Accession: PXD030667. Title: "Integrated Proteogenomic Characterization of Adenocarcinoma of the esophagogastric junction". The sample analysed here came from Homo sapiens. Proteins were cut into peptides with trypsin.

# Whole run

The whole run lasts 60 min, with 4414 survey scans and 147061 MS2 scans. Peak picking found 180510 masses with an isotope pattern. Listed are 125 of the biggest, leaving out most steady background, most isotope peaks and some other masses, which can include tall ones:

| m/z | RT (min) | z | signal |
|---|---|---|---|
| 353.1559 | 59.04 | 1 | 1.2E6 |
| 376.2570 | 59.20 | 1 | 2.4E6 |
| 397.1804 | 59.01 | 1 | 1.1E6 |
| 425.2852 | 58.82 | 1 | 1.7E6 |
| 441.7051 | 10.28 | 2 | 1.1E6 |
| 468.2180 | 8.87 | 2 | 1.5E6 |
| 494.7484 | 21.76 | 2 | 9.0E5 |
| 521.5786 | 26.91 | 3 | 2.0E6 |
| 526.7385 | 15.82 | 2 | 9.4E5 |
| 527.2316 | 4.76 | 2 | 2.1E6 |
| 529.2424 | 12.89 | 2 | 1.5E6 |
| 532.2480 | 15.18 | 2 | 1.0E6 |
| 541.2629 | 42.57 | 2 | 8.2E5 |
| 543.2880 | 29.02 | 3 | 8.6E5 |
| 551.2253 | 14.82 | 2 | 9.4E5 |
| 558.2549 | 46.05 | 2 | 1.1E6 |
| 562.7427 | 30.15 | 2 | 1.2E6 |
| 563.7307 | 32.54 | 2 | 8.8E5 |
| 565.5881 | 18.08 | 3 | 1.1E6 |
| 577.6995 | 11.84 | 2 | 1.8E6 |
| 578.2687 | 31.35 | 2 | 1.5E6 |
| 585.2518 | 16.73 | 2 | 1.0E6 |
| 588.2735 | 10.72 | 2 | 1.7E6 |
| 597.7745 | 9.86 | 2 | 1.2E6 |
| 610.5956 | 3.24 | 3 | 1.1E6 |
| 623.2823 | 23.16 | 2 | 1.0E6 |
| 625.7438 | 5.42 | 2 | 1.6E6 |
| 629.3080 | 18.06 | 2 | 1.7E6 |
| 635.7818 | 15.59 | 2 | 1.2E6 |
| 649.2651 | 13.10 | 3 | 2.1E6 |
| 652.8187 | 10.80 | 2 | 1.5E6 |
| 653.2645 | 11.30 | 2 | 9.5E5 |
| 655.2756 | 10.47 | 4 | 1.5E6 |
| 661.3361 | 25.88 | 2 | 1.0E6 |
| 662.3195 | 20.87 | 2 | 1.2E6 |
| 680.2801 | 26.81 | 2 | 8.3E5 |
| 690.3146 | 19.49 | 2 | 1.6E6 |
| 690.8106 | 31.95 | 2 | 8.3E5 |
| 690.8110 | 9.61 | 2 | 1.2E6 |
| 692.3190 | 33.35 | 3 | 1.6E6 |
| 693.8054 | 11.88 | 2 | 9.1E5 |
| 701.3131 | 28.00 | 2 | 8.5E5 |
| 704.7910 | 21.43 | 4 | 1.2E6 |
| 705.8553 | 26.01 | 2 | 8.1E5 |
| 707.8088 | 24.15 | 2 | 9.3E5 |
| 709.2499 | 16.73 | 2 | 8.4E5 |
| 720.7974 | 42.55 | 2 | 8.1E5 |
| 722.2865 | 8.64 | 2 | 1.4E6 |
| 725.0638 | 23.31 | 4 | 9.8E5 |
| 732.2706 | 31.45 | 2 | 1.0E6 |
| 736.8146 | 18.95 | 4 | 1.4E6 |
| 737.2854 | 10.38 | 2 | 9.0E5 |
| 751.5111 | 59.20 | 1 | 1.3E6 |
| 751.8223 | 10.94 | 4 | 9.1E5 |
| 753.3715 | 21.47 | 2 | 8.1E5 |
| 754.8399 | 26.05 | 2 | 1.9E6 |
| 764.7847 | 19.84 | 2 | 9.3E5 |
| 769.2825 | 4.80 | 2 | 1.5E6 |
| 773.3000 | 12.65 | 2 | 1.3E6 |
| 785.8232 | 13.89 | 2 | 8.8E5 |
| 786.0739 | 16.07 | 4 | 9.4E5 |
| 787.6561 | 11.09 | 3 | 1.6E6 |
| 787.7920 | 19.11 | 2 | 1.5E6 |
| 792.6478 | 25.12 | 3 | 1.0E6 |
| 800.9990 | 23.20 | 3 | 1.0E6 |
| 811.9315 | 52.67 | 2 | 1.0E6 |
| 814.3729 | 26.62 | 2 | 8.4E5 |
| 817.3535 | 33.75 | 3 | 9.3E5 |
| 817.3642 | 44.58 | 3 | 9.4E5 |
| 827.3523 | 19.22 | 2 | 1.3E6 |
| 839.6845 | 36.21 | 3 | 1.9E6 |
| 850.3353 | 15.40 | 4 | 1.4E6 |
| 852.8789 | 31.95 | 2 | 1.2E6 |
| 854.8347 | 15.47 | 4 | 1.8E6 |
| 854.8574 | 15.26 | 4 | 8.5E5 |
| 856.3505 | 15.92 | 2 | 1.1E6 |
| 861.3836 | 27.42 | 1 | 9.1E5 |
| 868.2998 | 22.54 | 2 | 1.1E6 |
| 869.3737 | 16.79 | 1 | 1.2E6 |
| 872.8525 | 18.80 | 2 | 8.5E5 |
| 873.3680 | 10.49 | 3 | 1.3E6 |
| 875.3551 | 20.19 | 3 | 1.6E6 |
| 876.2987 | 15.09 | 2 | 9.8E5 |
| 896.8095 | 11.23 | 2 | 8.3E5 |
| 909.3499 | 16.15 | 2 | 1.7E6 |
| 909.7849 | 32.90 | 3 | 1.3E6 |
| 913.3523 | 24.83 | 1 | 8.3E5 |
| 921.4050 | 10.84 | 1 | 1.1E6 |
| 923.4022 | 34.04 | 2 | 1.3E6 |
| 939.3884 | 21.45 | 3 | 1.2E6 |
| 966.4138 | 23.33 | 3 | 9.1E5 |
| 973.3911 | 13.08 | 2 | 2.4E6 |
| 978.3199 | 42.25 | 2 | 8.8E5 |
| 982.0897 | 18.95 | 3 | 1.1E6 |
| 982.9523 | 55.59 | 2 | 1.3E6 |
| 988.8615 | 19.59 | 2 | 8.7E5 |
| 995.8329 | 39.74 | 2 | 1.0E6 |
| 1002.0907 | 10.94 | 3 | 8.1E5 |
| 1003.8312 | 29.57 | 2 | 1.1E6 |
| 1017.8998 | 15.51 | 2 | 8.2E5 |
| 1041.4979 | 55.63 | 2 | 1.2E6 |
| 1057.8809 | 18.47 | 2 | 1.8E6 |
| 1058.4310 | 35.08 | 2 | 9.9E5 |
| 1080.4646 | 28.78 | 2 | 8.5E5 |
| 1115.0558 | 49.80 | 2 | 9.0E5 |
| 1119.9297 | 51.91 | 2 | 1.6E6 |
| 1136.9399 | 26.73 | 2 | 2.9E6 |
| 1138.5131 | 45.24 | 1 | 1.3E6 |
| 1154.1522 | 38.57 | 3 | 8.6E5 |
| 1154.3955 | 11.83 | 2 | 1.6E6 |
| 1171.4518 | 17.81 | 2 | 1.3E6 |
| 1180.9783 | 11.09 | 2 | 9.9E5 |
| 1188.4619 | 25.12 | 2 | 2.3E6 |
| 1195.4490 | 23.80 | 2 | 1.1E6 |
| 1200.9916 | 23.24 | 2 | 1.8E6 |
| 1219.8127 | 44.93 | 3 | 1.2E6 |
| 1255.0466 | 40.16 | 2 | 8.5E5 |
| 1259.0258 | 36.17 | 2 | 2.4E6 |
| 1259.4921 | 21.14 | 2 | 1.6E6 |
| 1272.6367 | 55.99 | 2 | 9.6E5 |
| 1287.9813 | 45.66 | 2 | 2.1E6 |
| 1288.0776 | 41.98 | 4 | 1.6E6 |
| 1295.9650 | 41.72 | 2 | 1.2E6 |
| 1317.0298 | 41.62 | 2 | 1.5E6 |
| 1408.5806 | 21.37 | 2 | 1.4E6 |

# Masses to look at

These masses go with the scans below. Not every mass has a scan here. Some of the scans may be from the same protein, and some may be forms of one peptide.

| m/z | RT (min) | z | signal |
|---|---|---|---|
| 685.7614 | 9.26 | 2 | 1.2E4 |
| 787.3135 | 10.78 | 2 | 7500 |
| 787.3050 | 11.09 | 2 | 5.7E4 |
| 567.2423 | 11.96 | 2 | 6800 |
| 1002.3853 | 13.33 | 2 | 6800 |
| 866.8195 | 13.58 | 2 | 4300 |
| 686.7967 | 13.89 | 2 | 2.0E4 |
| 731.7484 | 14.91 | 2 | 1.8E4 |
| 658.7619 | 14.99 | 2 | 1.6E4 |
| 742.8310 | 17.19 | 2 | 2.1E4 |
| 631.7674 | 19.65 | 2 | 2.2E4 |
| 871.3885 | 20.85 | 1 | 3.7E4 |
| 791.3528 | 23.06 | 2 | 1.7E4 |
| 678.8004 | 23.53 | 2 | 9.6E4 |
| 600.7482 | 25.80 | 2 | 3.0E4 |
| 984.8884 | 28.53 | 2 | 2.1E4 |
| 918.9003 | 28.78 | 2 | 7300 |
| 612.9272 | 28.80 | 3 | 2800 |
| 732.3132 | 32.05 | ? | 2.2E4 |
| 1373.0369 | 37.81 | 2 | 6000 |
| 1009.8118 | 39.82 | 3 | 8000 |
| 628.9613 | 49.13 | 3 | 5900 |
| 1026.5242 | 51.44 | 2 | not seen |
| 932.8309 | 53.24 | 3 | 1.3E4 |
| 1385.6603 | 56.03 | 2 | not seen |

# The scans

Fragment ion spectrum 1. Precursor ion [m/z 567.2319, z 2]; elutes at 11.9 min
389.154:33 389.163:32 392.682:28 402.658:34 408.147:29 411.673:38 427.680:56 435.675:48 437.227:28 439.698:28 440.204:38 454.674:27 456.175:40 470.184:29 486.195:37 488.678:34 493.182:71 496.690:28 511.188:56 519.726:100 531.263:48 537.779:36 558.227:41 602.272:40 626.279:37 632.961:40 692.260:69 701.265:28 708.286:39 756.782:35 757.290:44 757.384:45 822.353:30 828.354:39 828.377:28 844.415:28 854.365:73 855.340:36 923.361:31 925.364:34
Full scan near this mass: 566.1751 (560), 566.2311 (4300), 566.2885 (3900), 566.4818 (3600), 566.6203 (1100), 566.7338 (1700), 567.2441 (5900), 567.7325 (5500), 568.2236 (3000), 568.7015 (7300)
Best match: LNHS[+79.9663]PPQSSS (low, 45%)
Explained peaks:
ion	m/z
b(7)(2+)	427.68
b(5)-H3PO4	531.26
precursor-H2O(2+)	558.23
y(6)	602.27
b(6)-H2O	708.29
b(7)	854.37
b(8)-H2O	923.36

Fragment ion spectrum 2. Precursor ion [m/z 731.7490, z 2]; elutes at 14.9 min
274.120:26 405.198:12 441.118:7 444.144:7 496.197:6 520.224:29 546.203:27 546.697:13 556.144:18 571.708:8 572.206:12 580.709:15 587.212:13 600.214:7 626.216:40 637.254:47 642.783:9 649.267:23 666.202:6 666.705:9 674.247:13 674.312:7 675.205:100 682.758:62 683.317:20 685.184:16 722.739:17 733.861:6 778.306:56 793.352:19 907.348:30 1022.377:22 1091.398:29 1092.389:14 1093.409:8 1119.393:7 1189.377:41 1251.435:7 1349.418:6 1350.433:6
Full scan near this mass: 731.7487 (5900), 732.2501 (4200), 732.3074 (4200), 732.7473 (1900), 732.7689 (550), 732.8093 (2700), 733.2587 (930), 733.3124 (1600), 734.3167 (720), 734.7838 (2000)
Best match: IC[+57.0215]S[+79.9663]DEEEDEEK (very high, 99%)
Explained peaks:
ion	m/z
b(2)	274.12
y(3)	405.20
b(3)	441.12
y(4)	520.22
y(9)-H3PO4(2+)	546.20
b(4)	556.14
b(5)-H3PO4	587.21
y(10)-H3PO4(2+)	626.22
y(5)	649.27
y(10)-H2O(2+)	666.20
y(10)-NH3(2+)	666.71
y(10)(2+)	675.21
precursor-H3PO4(2+)	682.76
b(5)	685.18
precursor-H2O(2+)	722.74
y(6)	778.31
y(7)	907.35
y(8)	1022.38
y(9)-H3PO4	1091.40
y(9)	1189.38
y(10)-H3PO4	1251.44
y(10)	1349.42

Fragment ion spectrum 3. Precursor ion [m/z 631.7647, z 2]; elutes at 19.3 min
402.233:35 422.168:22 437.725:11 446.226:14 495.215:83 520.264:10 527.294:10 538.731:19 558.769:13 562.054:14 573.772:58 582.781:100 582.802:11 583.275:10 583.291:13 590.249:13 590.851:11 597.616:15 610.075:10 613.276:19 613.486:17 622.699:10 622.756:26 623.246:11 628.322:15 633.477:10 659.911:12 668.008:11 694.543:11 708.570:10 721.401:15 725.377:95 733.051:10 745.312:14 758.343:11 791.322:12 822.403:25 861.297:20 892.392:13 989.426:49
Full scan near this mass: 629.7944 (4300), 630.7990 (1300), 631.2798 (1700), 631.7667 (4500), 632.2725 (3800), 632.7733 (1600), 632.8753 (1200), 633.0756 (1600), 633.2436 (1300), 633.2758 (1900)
Best match: no reliable match

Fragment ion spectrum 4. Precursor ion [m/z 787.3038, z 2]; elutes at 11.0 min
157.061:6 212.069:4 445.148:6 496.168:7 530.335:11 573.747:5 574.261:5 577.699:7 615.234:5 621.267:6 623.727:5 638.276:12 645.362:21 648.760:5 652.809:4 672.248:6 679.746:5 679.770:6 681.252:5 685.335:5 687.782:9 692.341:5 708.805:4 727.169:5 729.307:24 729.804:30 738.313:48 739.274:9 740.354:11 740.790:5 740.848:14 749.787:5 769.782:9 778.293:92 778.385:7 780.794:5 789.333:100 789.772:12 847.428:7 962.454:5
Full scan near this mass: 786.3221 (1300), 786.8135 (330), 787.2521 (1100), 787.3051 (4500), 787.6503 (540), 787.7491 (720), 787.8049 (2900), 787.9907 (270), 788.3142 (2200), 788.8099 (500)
Best match: EAEDS[+79.9663]DSDDNIKR (very high, 99%)
Explained peaks:
ion	m/z
b(4)	445.15
y(4)	530.34
y(10)-H3PO4(2+)	573.75
y(11)-H3PO4(2+)	638.28
y(5)	645.36
b(6)	727.17
precursor-H3PO4(2+)	738.31
precursor-H2O(2+)	778.29
y(7)	847.43
y(8)	962.45

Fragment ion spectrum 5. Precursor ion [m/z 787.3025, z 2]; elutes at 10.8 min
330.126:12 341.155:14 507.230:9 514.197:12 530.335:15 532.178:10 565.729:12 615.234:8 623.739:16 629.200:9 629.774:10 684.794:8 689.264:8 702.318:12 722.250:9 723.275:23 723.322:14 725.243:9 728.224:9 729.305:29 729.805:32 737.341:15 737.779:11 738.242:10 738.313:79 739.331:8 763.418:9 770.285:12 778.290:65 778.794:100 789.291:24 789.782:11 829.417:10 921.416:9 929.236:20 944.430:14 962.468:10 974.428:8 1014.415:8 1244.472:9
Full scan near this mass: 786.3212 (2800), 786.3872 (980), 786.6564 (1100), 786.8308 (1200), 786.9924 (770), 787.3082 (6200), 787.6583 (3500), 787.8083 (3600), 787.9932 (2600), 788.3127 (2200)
Best match: EAEDSDS[+79.9663]DDNIKR (low, 60%) / EAEDS[+79.9663]DSDDNIKR (very low, 30%)
Too few site-determining ions to place the modification firmly.
Explained peaks, taking the likeliest candidate:
ion	m/z
b(3)	330.13
y(4)	530.34
b(6)-H2O	629.20
precursor-H3PO4(2+)	738.31
precursor-H2O(2+)	778.29
precursor-NH3(2+)	778.79
y(7)-H3PO4	829.42
b(8)	929.24
y(8)-H3PO4	944.43
y(10)	1244.47

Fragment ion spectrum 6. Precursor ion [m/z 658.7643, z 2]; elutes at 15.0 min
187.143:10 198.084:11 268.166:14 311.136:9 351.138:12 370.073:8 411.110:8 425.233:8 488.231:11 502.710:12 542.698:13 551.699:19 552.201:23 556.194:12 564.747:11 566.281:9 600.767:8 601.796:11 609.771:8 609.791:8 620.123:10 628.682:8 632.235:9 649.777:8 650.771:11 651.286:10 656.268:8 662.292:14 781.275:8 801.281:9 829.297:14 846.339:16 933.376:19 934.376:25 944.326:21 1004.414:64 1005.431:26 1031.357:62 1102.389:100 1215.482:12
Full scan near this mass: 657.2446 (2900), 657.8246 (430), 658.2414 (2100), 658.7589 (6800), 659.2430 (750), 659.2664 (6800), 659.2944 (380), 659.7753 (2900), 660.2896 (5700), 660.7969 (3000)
Best match: TIASDS[+79.9663]EEEAGK (very high, 99%)
Explained peaks:
ion	m/z
a(2)	187.14
b(3)-H2O	268.17
b(5)	488.23
y(10)-H3PO4(2+)	502.71
y(10)-H2O(2+)	542.70
y(10)(2+)	551.70
y(10)(2+) isotope	552.20
precursor-H3PO4(2+)	609.77
y(6)	662.29
y(7)	829.30
y(8)-H3PO4	846.34
y(9)-H3PO4	933.38
y(8)	944.33
y(10)-H3PO4	1004.41
y(9)	1031.36
y(10)	1102.39
y(11)	1215.48

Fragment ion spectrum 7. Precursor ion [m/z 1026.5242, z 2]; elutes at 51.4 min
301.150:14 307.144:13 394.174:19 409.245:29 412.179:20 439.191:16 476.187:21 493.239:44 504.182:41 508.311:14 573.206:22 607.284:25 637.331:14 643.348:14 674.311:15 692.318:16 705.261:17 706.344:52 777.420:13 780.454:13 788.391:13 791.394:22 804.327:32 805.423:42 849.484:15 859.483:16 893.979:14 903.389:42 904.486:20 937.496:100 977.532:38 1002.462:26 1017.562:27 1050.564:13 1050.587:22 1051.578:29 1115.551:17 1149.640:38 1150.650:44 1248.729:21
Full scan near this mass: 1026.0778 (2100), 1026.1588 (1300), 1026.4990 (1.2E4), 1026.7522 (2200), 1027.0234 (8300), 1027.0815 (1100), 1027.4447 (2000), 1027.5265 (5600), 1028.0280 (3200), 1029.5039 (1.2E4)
Best match: LHKEMGQLIVQSAEDPEK (low, 60%)
Explained peaks:
ion	m/z
y(8)	903.39
b(8)	937.50
y(9)	1002.46
b(9)	1050.59
y(10)	1115.55
b(10)	1149.64
b(10) isotope	1150.65

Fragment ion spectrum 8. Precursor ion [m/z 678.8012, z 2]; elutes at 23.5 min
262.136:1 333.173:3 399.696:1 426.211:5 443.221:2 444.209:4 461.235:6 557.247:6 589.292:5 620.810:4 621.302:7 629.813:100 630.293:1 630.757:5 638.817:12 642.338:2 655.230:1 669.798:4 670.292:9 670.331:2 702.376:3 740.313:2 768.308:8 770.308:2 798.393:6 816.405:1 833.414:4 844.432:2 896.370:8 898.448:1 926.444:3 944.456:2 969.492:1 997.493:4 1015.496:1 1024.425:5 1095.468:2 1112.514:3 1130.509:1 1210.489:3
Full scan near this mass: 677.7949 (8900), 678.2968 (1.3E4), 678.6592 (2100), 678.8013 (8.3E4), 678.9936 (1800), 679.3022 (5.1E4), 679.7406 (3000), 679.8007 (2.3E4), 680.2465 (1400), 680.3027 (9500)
Best match: RAES[+79.9663]MLQQADK (very high, 99%)
Explained peaks:
ion	m/z
y(2)	262.14
y(3)	333.17
b(7)-H3PO4(2+)	399.70
b(4)-H3PO4	426.21
y(4)-H2O	443.22
y(4)-NH3	444.21
y(4)	461.24
b(5)-H3PO4	557.25
y(5)	589.29
precursor-H3PO4(2+)	629.81
b(5)	655.23
precursor-H2O(2+)	669.80
precursor-NH3(2+)	670.29
b(6)-H3PO4	670.33
y(6)	702.38
a(6)	740.31
b(6)	768.31
b(7)-H3PO4	798.39
y(7)	833.41
b(7)	896.37
b(8)-H3PO4	926.44
b(9)-H3PO4	997.49
b(8)	1024.43
b(9)	1095.47
b(10)-H3PO4	1112.51
b(10)	1210.49

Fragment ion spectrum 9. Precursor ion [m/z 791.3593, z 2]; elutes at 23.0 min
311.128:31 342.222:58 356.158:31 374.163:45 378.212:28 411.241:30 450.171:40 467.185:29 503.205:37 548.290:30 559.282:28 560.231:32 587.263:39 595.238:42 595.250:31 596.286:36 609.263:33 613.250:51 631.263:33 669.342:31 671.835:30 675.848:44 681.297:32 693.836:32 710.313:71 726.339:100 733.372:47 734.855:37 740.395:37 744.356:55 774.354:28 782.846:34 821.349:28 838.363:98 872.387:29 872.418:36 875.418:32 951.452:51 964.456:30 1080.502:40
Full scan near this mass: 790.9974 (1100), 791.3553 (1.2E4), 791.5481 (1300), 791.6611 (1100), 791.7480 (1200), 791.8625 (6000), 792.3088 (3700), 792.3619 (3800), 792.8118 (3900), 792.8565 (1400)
Best match: EGSTQQLQTTS[+79.9663]PKP (moderate, 75%) / EGSTQQLQTT[+79.9663]SPKP (very low, 10%)
Too few site-determining ions to place the modification firmly.
Explained peaks, taking the likeliest candidate:
ion	m/z
internal-GSTQ	374.16
b(5)	503.21
y(5)	609.26
b(6)-H2O	613.25
b(6)	631.26
y(6)	710.31
b(7)-H2O	726.34
y(7)-H3PO4	740.40
b(7)	744.36
precursor-NH3(2+)	782.85
y(7)-NH3	821.35
y(7)	838.36
b(8)	872.42
y(8)	951.45

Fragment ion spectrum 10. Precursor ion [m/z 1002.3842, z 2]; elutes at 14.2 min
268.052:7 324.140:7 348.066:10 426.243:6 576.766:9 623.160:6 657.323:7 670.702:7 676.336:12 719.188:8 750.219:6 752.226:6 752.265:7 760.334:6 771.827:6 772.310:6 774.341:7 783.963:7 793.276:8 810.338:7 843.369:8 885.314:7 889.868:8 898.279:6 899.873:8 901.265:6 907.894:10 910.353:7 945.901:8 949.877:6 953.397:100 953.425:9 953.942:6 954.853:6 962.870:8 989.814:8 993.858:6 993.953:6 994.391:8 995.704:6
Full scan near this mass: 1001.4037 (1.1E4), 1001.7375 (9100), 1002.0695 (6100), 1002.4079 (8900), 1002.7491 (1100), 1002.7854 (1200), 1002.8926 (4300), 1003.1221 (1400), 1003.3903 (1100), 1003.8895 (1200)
Best match: DRIC[+57.0215]S[+79.9663]DEEEDEEKGGR (low, 60%)
Explained peaks:
ion	m/z
y(6)-H2O	657.32
precursor-H3PO4(2+)	953.40
precursor-NH3(2+)	993.86

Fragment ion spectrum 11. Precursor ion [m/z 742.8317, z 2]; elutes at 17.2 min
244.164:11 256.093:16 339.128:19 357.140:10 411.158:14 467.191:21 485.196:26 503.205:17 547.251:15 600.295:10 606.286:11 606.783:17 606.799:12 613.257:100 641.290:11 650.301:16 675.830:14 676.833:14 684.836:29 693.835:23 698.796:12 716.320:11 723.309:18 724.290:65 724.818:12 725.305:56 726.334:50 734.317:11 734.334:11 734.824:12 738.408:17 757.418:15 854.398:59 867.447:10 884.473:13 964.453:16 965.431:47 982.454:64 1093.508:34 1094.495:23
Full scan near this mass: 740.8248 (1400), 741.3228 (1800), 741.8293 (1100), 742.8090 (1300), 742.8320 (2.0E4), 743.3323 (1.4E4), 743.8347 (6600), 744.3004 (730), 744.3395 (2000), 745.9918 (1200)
Best match: EGSTQQLQTTS[+79.9663]PK (high, 95%)
Explained peaks:
ion	m/z
y(2)	244.16
b(3)-H2O	256.09
b(4)-H2O	357.14
y(3)	411.16
b(5)-H2O	485.20
b(5)	503.21
y(9)-NH3(2+)	547.25
y(10)(2+)	606.29
y(5)	613.26
y(11)-NH3(2+)	641.29
y(6)-H2O	723.31
y(6)-NH3	724.29
b(7)-H2O	726.33
precursor-NH3(2+)	734.32
precursor-NH3(2+) isotope	734.82
y(7)	854.40
y(8)-H3PO4	884.47
y(8)-H2O	964.45
y(8)-NH3	965.43
y(8)	982.45

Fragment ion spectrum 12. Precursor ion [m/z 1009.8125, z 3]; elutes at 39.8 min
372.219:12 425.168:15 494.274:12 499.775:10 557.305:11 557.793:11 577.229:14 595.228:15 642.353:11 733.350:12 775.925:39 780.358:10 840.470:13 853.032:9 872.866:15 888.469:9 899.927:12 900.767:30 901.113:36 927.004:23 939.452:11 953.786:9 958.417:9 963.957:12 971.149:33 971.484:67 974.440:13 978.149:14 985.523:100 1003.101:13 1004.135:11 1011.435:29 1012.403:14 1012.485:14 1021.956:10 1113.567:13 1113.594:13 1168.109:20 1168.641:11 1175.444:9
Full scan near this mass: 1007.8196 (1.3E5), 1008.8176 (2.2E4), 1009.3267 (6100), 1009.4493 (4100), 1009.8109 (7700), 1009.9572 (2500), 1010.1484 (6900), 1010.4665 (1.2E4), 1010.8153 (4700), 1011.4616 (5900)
Best match: [-17.0265]-QTDPST[+79.9663]PQQESSKPLGGIQPSSQTIQPK (low, 45%) / [-17.0265]-QTDPS[+79.9663]TPQQESSKPLGGIQPSSQTIQPK (low, 40%) / [-17.0265]-QT[+79.9663]DPSTPQQESSKPLGGIQPSSQTIQPK (very low, 5%)
Too few site-determining ions to place the modification firmly.
Explained peaks, taking the likeliest candidate:
ion	m/z
y(3)	372.22
b(4)	425.17
y(10)(2+)	557.31
b(6)-H3PO4	595.23
y(12)(2+)	642.35
y(15)(2+)	775.93
b(16)(2+)	872.87
y(8)	888.47
y(18)(2+)	927.00
y(9)	985.52
precursor-NH3(3+)	1004.14
b(19)(2+)	1021.96
y(10)	1113.59
y(22)(2+)	1168.11
b(10)	1175.44

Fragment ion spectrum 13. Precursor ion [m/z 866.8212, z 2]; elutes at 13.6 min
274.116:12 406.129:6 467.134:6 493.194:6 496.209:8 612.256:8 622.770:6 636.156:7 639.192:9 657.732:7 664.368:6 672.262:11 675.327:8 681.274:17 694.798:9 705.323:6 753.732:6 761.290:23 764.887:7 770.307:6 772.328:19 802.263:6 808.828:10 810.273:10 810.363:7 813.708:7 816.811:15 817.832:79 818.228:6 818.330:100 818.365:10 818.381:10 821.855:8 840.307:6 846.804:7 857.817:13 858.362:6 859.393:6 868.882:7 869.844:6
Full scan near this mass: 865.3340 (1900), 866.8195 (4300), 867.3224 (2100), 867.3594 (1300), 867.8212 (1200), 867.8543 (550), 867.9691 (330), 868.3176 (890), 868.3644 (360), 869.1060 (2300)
Best match: IC[+57.0215]S[+79.9663]DEEEDEEKGGR (low, 60%)
Explained peaks:
ion	m/z
y(12)-H3PO4(2+)	681.27
y(13)-H3PO4(2+)	761.29
y(13)(2+)	810.27
precursor-H3PO4(2+)	817.83
precursor-H3PO4(2+) isotope	818.33
precursor-H2O(2+)	857.82

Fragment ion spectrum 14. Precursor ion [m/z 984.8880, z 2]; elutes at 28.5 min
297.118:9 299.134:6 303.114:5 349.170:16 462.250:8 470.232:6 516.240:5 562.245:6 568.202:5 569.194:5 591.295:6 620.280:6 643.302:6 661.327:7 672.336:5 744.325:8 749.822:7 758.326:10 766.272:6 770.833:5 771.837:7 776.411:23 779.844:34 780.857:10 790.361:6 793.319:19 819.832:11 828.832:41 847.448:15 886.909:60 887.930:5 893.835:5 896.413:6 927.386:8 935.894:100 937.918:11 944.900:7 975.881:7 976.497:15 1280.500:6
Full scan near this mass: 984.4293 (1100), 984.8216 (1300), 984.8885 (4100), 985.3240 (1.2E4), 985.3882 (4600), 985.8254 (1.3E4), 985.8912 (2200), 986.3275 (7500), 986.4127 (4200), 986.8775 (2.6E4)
Best match: TIAS[+79.9663]DS[+79.9663]EEEAGKELSDK (very high, 99%)
Explained peaks:
ion	m/z
y(3)	349.17
y(4)	462.25
b(5)	568.20
y(5)	591.30
y(7)	776.41
y(14)-H3PO4(2+)	793.32
y(15)-H3PO4(2+)	828.83
y(8)	847.45
precursor-H3PO4(2+)	935.89
precursor-H2O(2+)	975.88
y(9)	976.50
b(12)-H3PO4	1280.50

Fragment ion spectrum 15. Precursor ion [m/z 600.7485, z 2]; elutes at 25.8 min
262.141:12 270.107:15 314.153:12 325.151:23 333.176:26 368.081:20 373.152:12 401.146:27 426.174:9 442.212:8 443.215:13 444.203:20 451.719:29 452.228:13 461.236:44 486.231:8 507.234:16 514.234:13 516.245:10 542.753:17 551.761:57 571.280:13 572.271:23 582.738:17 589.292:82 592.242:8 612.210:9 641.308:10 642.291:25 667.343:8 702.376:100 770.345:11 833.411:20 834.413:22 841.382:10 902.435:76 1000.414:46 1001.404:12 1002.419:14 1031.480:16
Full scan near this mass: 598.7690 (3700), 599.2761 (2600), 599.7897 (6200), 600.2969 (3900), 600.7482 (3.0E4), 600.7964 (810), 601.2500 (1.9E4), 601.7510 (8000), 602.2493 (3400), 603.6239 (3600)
Against scan 8, the neutral mass is about 156.11 Da lighter. Recurring here: scan 8's y(2), y(3), y(4), y(5), y(6) and y(7). Moved by the same mass: that scan's b(6) to 612.21 (b(5) here).
Best match: AES[+79.9663]MLQQADK (very high, 99%)
Explained peaks:
ion	m/z
y(2)	262.14
b(3)-H3PO4	270.11
y(3)	333.18
b(3)	368.08
b(4)-H3PO4	401.15
y(4)-NH3	444.20
y(8)-H3PO4(2+)	451.72
y(4)	461.24
b(5)-H3PO4	514.23
y(9)-H3PO4(2+)	516.25
precursor-H3PO4(2+)	551.76
y(5)-H2O	571.28
y(5)-NH3	572.27
y(5)	589.29
precursor-NH3(2+)	592.24
b(5)	612.21
b(6)-H3PO4	642.29
y(6)	702.38
b(7)-H3PO4	770.35
y(7)	833.41
b(8)-H3PO4	841.38
y(8)-H3PO4	902.44
y(8)	1000.41
y(9)-H3PO4	1031.48

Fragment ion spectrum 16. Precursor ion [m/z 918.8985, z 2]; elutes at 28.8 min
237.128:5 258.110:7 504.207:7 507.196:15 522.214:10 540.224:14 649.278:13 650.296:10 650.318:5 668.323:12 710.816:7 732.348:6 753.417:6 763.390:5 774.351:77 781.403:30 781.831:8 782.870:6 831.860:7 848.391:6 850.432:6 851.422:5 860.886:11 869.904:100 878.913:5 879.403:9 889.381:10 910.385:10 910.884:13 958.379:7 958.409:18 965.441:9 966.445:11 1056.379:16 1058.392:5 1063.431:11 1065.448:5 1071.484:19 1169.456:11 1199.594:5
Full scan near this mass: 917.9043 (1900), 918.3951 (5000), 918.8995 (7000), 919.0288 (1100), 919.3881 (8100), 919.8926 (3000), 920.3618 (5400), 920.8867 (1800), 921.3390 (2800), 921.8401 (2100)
Best match: SSTYTKLS[+79.9663]DPAVC[+57.0215]GDR (very high, 99%)
Explained peaks:
ion	m/z
b(3)-H2O	258.11
y(4)	507.20
b(5)-H2O	522.21
b(5)	540.22
y(11)(2+)	649.28
b(6)-H2O	650.32
b(6)	668.32
y(13)-H3PO4(2+)	732.35
b(7)-H2O	763.39
y(7)	774.35
b(7)	781.40
y(14)-H3PO4(2+)	782.87
y(14)(2+)	831.86
b(8)-H3PO4	850.43
precursor-H3PO4(2+)	869.90
y(8)	889.38
precursor-NH3(2+)	910.39
precursor-NH3(2+) isotope	910.88
y(9)-H3PO4	958.41
b(9)-H3PO4	965.44
y(9)	1056.38
b(9)	1063.43
y(10)-H3PO4	1071.48
y(10)	1169.46
y(11)-H3PO4	1199.59

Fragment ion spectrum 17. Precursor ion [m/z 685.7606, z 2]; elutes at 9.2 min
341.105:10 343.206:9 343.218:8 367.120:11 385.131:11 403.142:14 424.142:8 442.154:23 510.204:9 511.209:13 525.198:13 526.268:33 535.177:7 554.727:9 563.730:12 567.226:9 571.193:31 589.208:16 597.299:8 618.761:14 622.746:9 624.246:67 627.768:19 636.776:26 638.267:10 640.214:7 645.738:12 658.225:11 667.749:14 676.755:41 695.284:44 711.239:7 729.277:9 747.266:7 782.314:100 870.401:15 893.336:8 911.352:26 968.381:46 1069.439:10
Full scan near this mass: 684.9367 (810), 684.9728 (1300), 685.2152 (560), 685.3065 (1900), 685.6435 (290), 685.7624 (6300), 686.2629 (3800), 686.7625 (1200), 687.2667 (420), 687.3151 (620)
Best match: EDGTGESAGGS[+79.9663]PAR (very high, 99%)
Explained peaks:
ion	m/z
y(3)	343.21
b(4)-H2O	385.13
b(4)	403.14
b(5)-H2O	442.15
y(4)	510.20
y(6)-H3PO4	526.27
y(12)-H2O(2+)	554.73
y(12)(2+)	563.73
y(5)	567.23
b(6)-H2O	571.19
b(6)	589.21
y(7)-H3PO4	597.30
y(6)	624.25
precursor-H3PO4(2+)	636.78
b(7)-H2O	658.23
precursor-H2O(2+)	676.76
y(7)	695.28
b(8)-H2O	729.28
b(8)	747.27
y(8)	782.31
y(10)-H3PO4	870.40
y(9)-H2O	893.34
y(9)	911.35
y(10)	968.38
y(11)	1069.44

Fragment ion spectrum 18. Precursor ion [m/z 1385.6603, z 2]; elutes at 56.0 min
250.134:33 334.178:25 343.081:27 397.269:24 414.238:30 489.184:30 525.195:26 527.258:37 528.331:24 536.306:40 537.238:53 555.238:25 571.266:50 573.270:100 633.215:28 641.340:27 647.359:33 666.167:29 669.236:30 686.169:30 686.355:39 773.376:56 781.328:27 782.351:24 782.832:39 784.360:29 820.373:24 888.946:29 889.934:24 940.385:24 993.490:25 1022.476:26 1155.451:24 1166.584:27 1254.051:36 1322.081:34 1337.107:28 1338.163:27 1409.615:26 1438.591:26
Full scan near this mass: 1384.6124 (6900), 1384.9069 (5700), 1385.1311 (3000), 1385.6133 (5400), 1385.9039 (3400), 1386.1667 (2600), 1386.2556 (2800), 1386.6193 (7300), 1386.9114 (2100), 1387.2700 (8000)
Best match: C[+57.0215]LLADLPLPPELPGGDDLSKS[+79.9663]PEEK (low, 55%)
Explained peaks:
ion	m/z
internal-PGGDDL	555.24
y(5)-H3PO4	571.27
b(5)	573.27
y(5)	669.24
b(6)	686.36
y(17)-H3PO4(2+)	888.95
y(13)	1438.59

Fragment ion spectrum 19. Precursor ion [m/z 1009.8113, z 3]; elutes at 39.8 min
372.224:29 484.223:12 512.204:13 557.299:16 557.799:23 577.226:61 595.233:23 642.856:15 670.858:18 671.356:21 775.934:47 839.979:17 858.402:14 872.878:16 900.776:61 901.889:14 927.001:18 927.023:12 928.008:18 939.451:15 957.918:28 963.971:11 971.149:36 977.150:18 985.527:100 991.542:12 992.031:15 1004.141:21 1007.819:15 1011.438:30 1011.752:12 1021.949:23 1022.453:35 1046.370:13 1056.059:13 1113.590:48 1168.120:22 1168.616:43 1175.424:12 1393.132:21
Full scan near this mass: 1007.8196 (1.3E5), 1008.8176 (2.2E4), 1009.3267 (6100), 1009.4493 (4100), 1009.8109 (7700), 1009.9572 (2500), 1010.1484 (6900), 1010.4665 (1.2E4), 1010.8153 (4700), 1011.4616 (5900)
Best match: [-17.0265]-QTDPST[+79.9663]PQQESSKPLGGIQPSSQTIQPK (low, 55%) / [-17.0265]-QTDPS[+79.9663]TPQQESSKPLGGIQPSSQTIQPK (very low, 25%) / [-17.0265]-QT[+79.9663]DPSTPQQESSKPLGGIQPSSQTIQPK (very low, 10%)
Too few site-determining ions to place the modification firmly.
Explained peaks, taking the likeliest candidate:
ion	m/z
y(3)	372.22
b(5)	512.20
y(10)(2+)	557.30
b(6)-H3PO4	595.23
y(13)(2+)	670.86
y(13)(2+) isotope	671.36
y(15)(2+)	775.93
y(16)(2+)	839.98
b(16)(2+)	872.88
y(25)(3+)	900.78
y(18)(2+)	927.00
b(18)(2+)	957.92
precursor-H3PO4(3+)	977.15
y(9)	985.53
y(19)(2+)	991.54
precursor-NH3(3+)	1004.14
b(19)(2+)	1021.95
b(19)(2+) isotope	1022.45
b(9)	1046.37
y(10)	1113.59
y(22)(2+)	1168.12
y(22)(2+) isotope	1168.62
b(10)	1175.42

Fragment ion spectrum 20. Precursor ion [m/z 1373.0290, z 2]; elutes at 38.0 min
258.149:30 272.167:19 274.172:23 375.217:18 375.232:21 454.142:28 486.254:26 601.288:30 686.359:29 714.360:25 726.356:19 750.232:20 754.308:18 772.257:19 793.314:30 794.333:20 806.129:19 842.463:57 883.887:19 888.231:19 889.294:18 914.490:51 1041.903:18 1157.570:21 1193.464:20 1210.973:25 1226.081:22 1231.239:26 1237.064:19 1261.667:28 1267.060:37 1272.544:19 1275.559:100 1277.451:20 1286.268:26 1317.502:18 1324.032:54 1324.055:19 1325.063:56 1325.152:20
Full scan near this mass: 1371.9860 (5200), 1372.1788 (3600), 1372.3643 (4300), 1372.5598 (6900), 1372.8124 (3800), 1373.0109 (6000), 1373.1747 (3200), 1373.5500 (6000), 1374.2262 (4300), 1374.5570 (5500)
Best match: no peptide assigned

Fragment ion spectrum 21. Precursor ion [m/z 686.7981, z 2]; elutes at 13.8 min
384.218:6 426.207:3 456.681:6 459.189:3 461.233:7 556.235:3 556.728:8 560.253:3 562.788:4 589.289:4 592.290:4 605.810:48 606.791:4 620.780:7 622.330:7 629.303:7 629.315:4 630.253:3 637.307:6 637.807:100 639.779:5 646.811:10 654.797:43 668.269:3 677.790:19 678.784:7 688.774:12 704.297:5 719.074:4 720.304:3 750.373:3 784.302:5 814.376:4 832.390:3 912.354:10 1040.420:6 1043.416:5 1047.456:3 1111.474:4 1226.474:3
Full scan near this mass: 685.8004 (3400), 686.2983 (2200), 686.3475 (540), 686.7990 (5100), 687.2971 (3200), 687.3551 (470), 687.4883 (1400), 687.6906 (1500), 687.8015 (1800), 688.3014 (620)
Compared with scan 8, the neutral mass is about 15.99 Da heavier. The peaks in common include scan 8's y(4) and y(5). Moved by the same mass: that scan's b(6) to 784.30, b(7) to 912.35, b(8) to 1040.42, b(9) to 1111.47, b(10) to 1226.47.
Best match: RAES[+79.9663]M[+15.9949]LQQADK (very high, 99%)
Explained peaks:
ion	m/z
b(4)-H3PO4	426.21
b(7)(2+)	456.68
y(4)	461.23
b(9)(2+)	556.24
y(5)	589.29
precursor-H3PO4(2+)	637.81
precursor-CH4SO(2+)	654.80
precursor-H2O(2+)	677.79
b(6)-CH4SO	720.30
b(6)	784.30
b(7)-H3PO4	814.38
y(7)-NH3	832.39
b(7)	912.35
b(8)	1040.42
y(9)-H3PO4	1047.46
b(9)	1111.47
b(10)	1226.47

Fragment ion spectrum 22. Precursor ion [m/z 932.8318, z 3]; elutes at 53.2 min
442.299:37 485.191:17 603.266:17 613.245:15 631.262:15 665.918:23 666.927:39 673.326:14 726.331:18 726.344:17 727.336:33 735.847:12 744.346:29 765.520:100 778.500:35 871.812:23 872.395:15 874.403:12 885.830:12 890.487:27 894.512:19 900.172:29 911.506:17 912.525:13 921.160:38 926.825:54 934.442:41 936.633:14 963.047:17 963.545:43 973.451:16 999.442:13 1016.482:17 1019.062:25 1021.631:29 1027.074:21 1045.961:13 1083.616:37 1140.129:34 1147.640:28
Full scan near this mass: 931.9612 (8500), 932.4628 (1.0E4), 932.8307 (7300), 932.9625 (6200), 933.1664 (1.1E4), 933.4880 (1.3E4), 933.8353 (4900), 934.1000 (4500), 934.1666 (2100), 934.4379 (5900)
Best match: EGSTQQLQTTS[+79.9663]PKPLVQQPILPVVK (moderate, 75%) / EGSTQQLQTT[+79.9663]SPKPLVQQPILPVVK (very low, 15%)
Too few site-determining ions to place the modification firmly.
Explained peaks, taking the likeliest candidate:
ion	m/z
y(4)	442.30
b(5)-H2O	485.19
a(6)	603.27
b(6)-H2O	613.25
b(6)	631.26
y(12)(2+)	665.92
b(7)-H2O	726.34
b(7)	744.35
y(7)	765.52
y(14)(2+)	778.50
b(8)	872.40
precursor-H3PO4(3+)	900.17
y(16)(2+)	912.53
precursor-H2O(3+)	926.83
y(17)(2+)	963.05
b(9)	973.45
b(18)(2+)	1016.48
y(9)	1021.63
y(18)(2+)	1027.07
y(19)(2+)	1083.62
y(20)(2+)	1147.64

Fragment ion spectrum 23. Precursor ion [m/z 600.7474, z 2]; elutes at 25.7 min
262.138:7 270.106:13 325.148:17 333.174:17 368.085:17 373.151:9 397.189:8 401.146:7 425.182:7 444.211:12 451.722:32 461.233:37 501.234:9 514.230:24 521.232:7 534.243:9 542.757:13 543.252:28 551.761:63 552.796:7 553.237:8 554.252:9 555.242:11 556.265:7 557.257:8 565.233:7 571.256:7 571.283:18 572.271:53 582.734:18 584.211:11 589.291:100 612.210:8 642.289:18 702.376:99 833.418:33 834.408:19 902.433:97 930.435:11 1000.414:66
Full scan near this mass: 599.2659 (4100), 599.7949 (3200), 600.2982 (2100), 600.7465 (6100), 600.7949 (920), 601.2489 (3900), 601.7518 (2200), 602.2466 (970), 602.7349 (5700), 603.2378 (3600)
Same precursor as scan 15 and at about the same time. Shared peaks include scan 15's b(5), y(2), y(3), y(4), y(5), y(6), y(7) and y(8).
Best match: AES[+79.9663]MLQQADK (very high, 99%)
Explained peaks:
ion	m/z
y(2)	262.14
b(3)-H3PO4	270.11
y(3)	333.17
b(3)	368.09
b(4)-H3PO4	401.15
y(4)-NH3	444.21
y(8)-H3PO4(2+)	451.72
y(4)	461.23
b(5)-H3PO4	514.23
precursor-H3PO4(2+)	551.76
y(9)(2+)	565.23
y(5)-H2O	571.28
y(5)-NH3	572.27
a(5)	584.21
y(5)	589.29
b(5)	612.21
b(6)-H3PO4	642.29
y(6)	702.38
y(7)	833.42
y(8)-H3PO4	902.43
y(8)	1000.41

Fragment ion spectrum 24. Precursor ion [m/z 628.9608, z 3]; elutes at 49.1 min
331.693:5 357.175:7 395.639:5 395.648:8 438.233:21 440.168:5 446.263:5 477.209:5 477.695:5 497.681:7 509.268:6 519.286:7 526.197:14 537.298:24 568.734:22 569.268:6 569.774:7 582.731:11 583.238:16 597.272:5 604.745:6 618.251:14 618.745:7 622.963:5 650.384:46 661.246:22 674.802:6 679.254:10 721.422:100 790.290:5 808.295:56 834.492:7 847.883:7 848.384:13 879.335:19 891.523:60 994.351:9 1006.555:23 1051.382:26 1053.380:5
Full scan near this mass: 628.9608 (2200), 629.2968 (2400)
Best match: KLNT[+79.9663]ET[+79.9663]FGVSGRFLR (low, 60%)
Explained peaks:
ion	m/z
y(8)(2+)	446.26
b(8)-H3PO4(2+)	477.21
b(7)(2+)	497.68
b(8)(2+)	526.20
precursor-H2O(3+)	622.96
y(7)	834.49
y(8)	891.52
b(7)	994.35
b(8)	1051.38

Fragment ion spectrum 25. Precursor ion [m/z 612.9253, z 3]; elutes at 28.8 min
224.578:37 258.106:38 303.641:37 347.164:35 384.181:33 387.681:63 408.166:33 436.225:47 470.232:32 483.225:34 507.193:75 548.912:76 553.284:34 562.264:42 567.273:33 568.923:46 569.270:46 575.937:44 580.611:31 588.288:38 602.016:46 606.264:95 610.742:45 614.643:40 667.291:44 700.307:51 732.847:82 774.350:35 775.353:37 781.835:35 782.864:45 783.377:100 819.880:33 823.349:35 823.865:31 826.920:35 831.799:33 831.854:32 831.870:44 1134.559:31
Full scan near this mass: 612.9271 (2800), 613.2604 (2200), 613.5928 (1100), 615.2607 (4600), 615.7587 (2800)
The same neutral mass as scan 16, at another charge and at about the same time. Shared peaks include that scan's y(4), y(7) and y(14)(2+).
Best match: SSTYTKLS[+79.9663]DPAVC[+57.0215]GDR (moderate, 65%) / SSTYT[+79.9663]KLSDPAVC[+57.0215]GDR (very low, 10%) / SST[+79.9663]YTKLSDPAVC[+57.0215]GDR (very low, 10%)
Too few site-determining ions to place the modification firmly.
Explained peaks, taking the likeliest candidate:
ion	m/z
b(3)-H2O	258.11
y(5)(2+)	303.64
y(3)	347.16
y(7)(2+)	387.68
b(9)-H3PO4(2+)	483.23
y(4)	507.19
b(11)-H3PO4(2+)	567.27
y(5)	606.26
y(7)	774.35
b(15)-H3PO4(2+)	782.86
y(14)-NH3(2+)	823.35
b(15)(2+)	831.85
y(14)(2+)	831.87

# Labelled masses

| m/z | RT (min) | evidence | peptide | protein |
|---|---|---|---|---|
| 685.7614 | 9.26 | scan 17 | EDGTGESAGGS[+79.9663]PAR | SNPH |
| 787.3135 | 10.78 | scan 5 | EAEDSDS[+79.9663]DDNIKR (site uncertain) | IWS1 |
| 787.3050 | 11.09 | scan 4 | EAEDS[+79.9663]DSDDNIKR | IWS1 |
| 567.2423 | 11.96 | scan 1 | LNHS[+79.9663]PPQSSS (only a guess) | RBM26 (or a close relative), if the peptide is right |
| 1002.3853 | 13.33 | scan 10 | DRIC[+57.0215]S[+79.9663]DEEEDEEKGGR (uncertain) | UBN1, if the peptide is right |
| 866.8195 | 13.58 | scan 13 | IC[+57.0215]S[+79.9663]DEEEDEEKGGR (uncertain) | UBN1, if the peptide is right |
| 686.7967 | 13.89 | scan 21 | RAES[+79.9663]M[+15.9949]LQQADK | PLS3 |
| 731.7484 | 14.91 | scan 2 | IC[+57.0215]S[+79.9663]DEEEDEEK | UBN1 |
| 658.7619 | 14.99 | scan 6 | TIASDS[+79.9663]EEEAGK | IWS1 |
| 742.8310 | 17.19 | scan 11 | EGSTQQLQTTS[+79.9663]PK | RBM26 (or a close relative) |
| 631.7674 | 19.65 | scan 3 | unknown | - |
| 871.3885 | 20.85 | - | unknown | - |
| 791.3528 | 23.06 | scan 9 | EGSTQQLQTTS[+79.9663]PKP (site uncertain) | RBM26 |
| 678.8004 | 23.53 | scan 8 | RAES[+79.9663]MLQQADK | PLS3 |
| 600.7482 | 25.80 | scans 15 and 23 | AES[+79.9663]MLQQADK | PLS3 |
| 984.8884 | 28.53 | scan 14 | TIAS[+79.9663]DS[+79.9663]EEEAGKELSDK | IWS1 |
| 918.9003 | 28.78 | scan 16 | SSTYTKLS[+79.9663]DPAVC[+57.0215]GDR | SNPH |
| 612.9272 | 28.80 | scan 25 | SSTYTKLS[+79.9663]DPAVC[+57.0215]GDR (site uncertain) | SNPH |
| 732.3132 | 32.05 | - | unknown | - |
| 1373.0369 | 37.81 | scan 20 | unknown | - |
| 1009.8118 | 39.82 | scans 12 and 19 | [-17.0265]-QTDPST[+79.9663]PQQESSKPLGGIQPSSQTIQPK (site uncertain) | CDK13 |
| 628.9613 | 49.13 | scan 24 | KLNT[+79.9663]ET[+79.9663]FGVSGRFLR (uncertain) | LSM14B, if the peptide is right |
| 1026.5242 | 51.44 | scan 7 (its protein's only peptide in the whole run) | LHKEMGQLIVQSAEDPEK (uncertain) | DENND10 (or a close relative), if the peptide is right (rests on one peptide) |
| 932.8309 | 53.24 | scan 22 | EGSTQQLQTTS[+79.9663]PKPLVQQPILPVVK (site uncertain) | RBM26 |
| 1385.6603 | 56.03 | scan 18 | C[+57.0215]LLADLPLPPELPGGDDLSKS[+79.9663]PEEK (uncertain) | CDK13, if the peptide is right |

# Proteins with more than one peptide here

- Scans 4, 5, 6 and 14: 3 peptides of Protein IWS1 homolog (IWS1, Q96ST2). These scans cover residues 435-451 and 507-519 of its 819 residues.
- Scans 8, 15, 21 and 23: 2 peptides of Plastin-3 (PLS3, P13797). These scans cover residues 336-346 of its 630 residues.
- Scans 9, 11 and 22: 3 peptides of Isoform 3 of RNA-binding protein 26 (RBM26, Q5T8P6-3). These scans cover residues 606-630 of its 980 residues. 1 of the peptides could also come from a close relative. Scan 1 may belong here too.
- Scans 16, 17 and 25: 2 peptides of Syntaphilin (SNPH, O15079). These scans cover residues 194-207 and 212-227 of its 494 residues.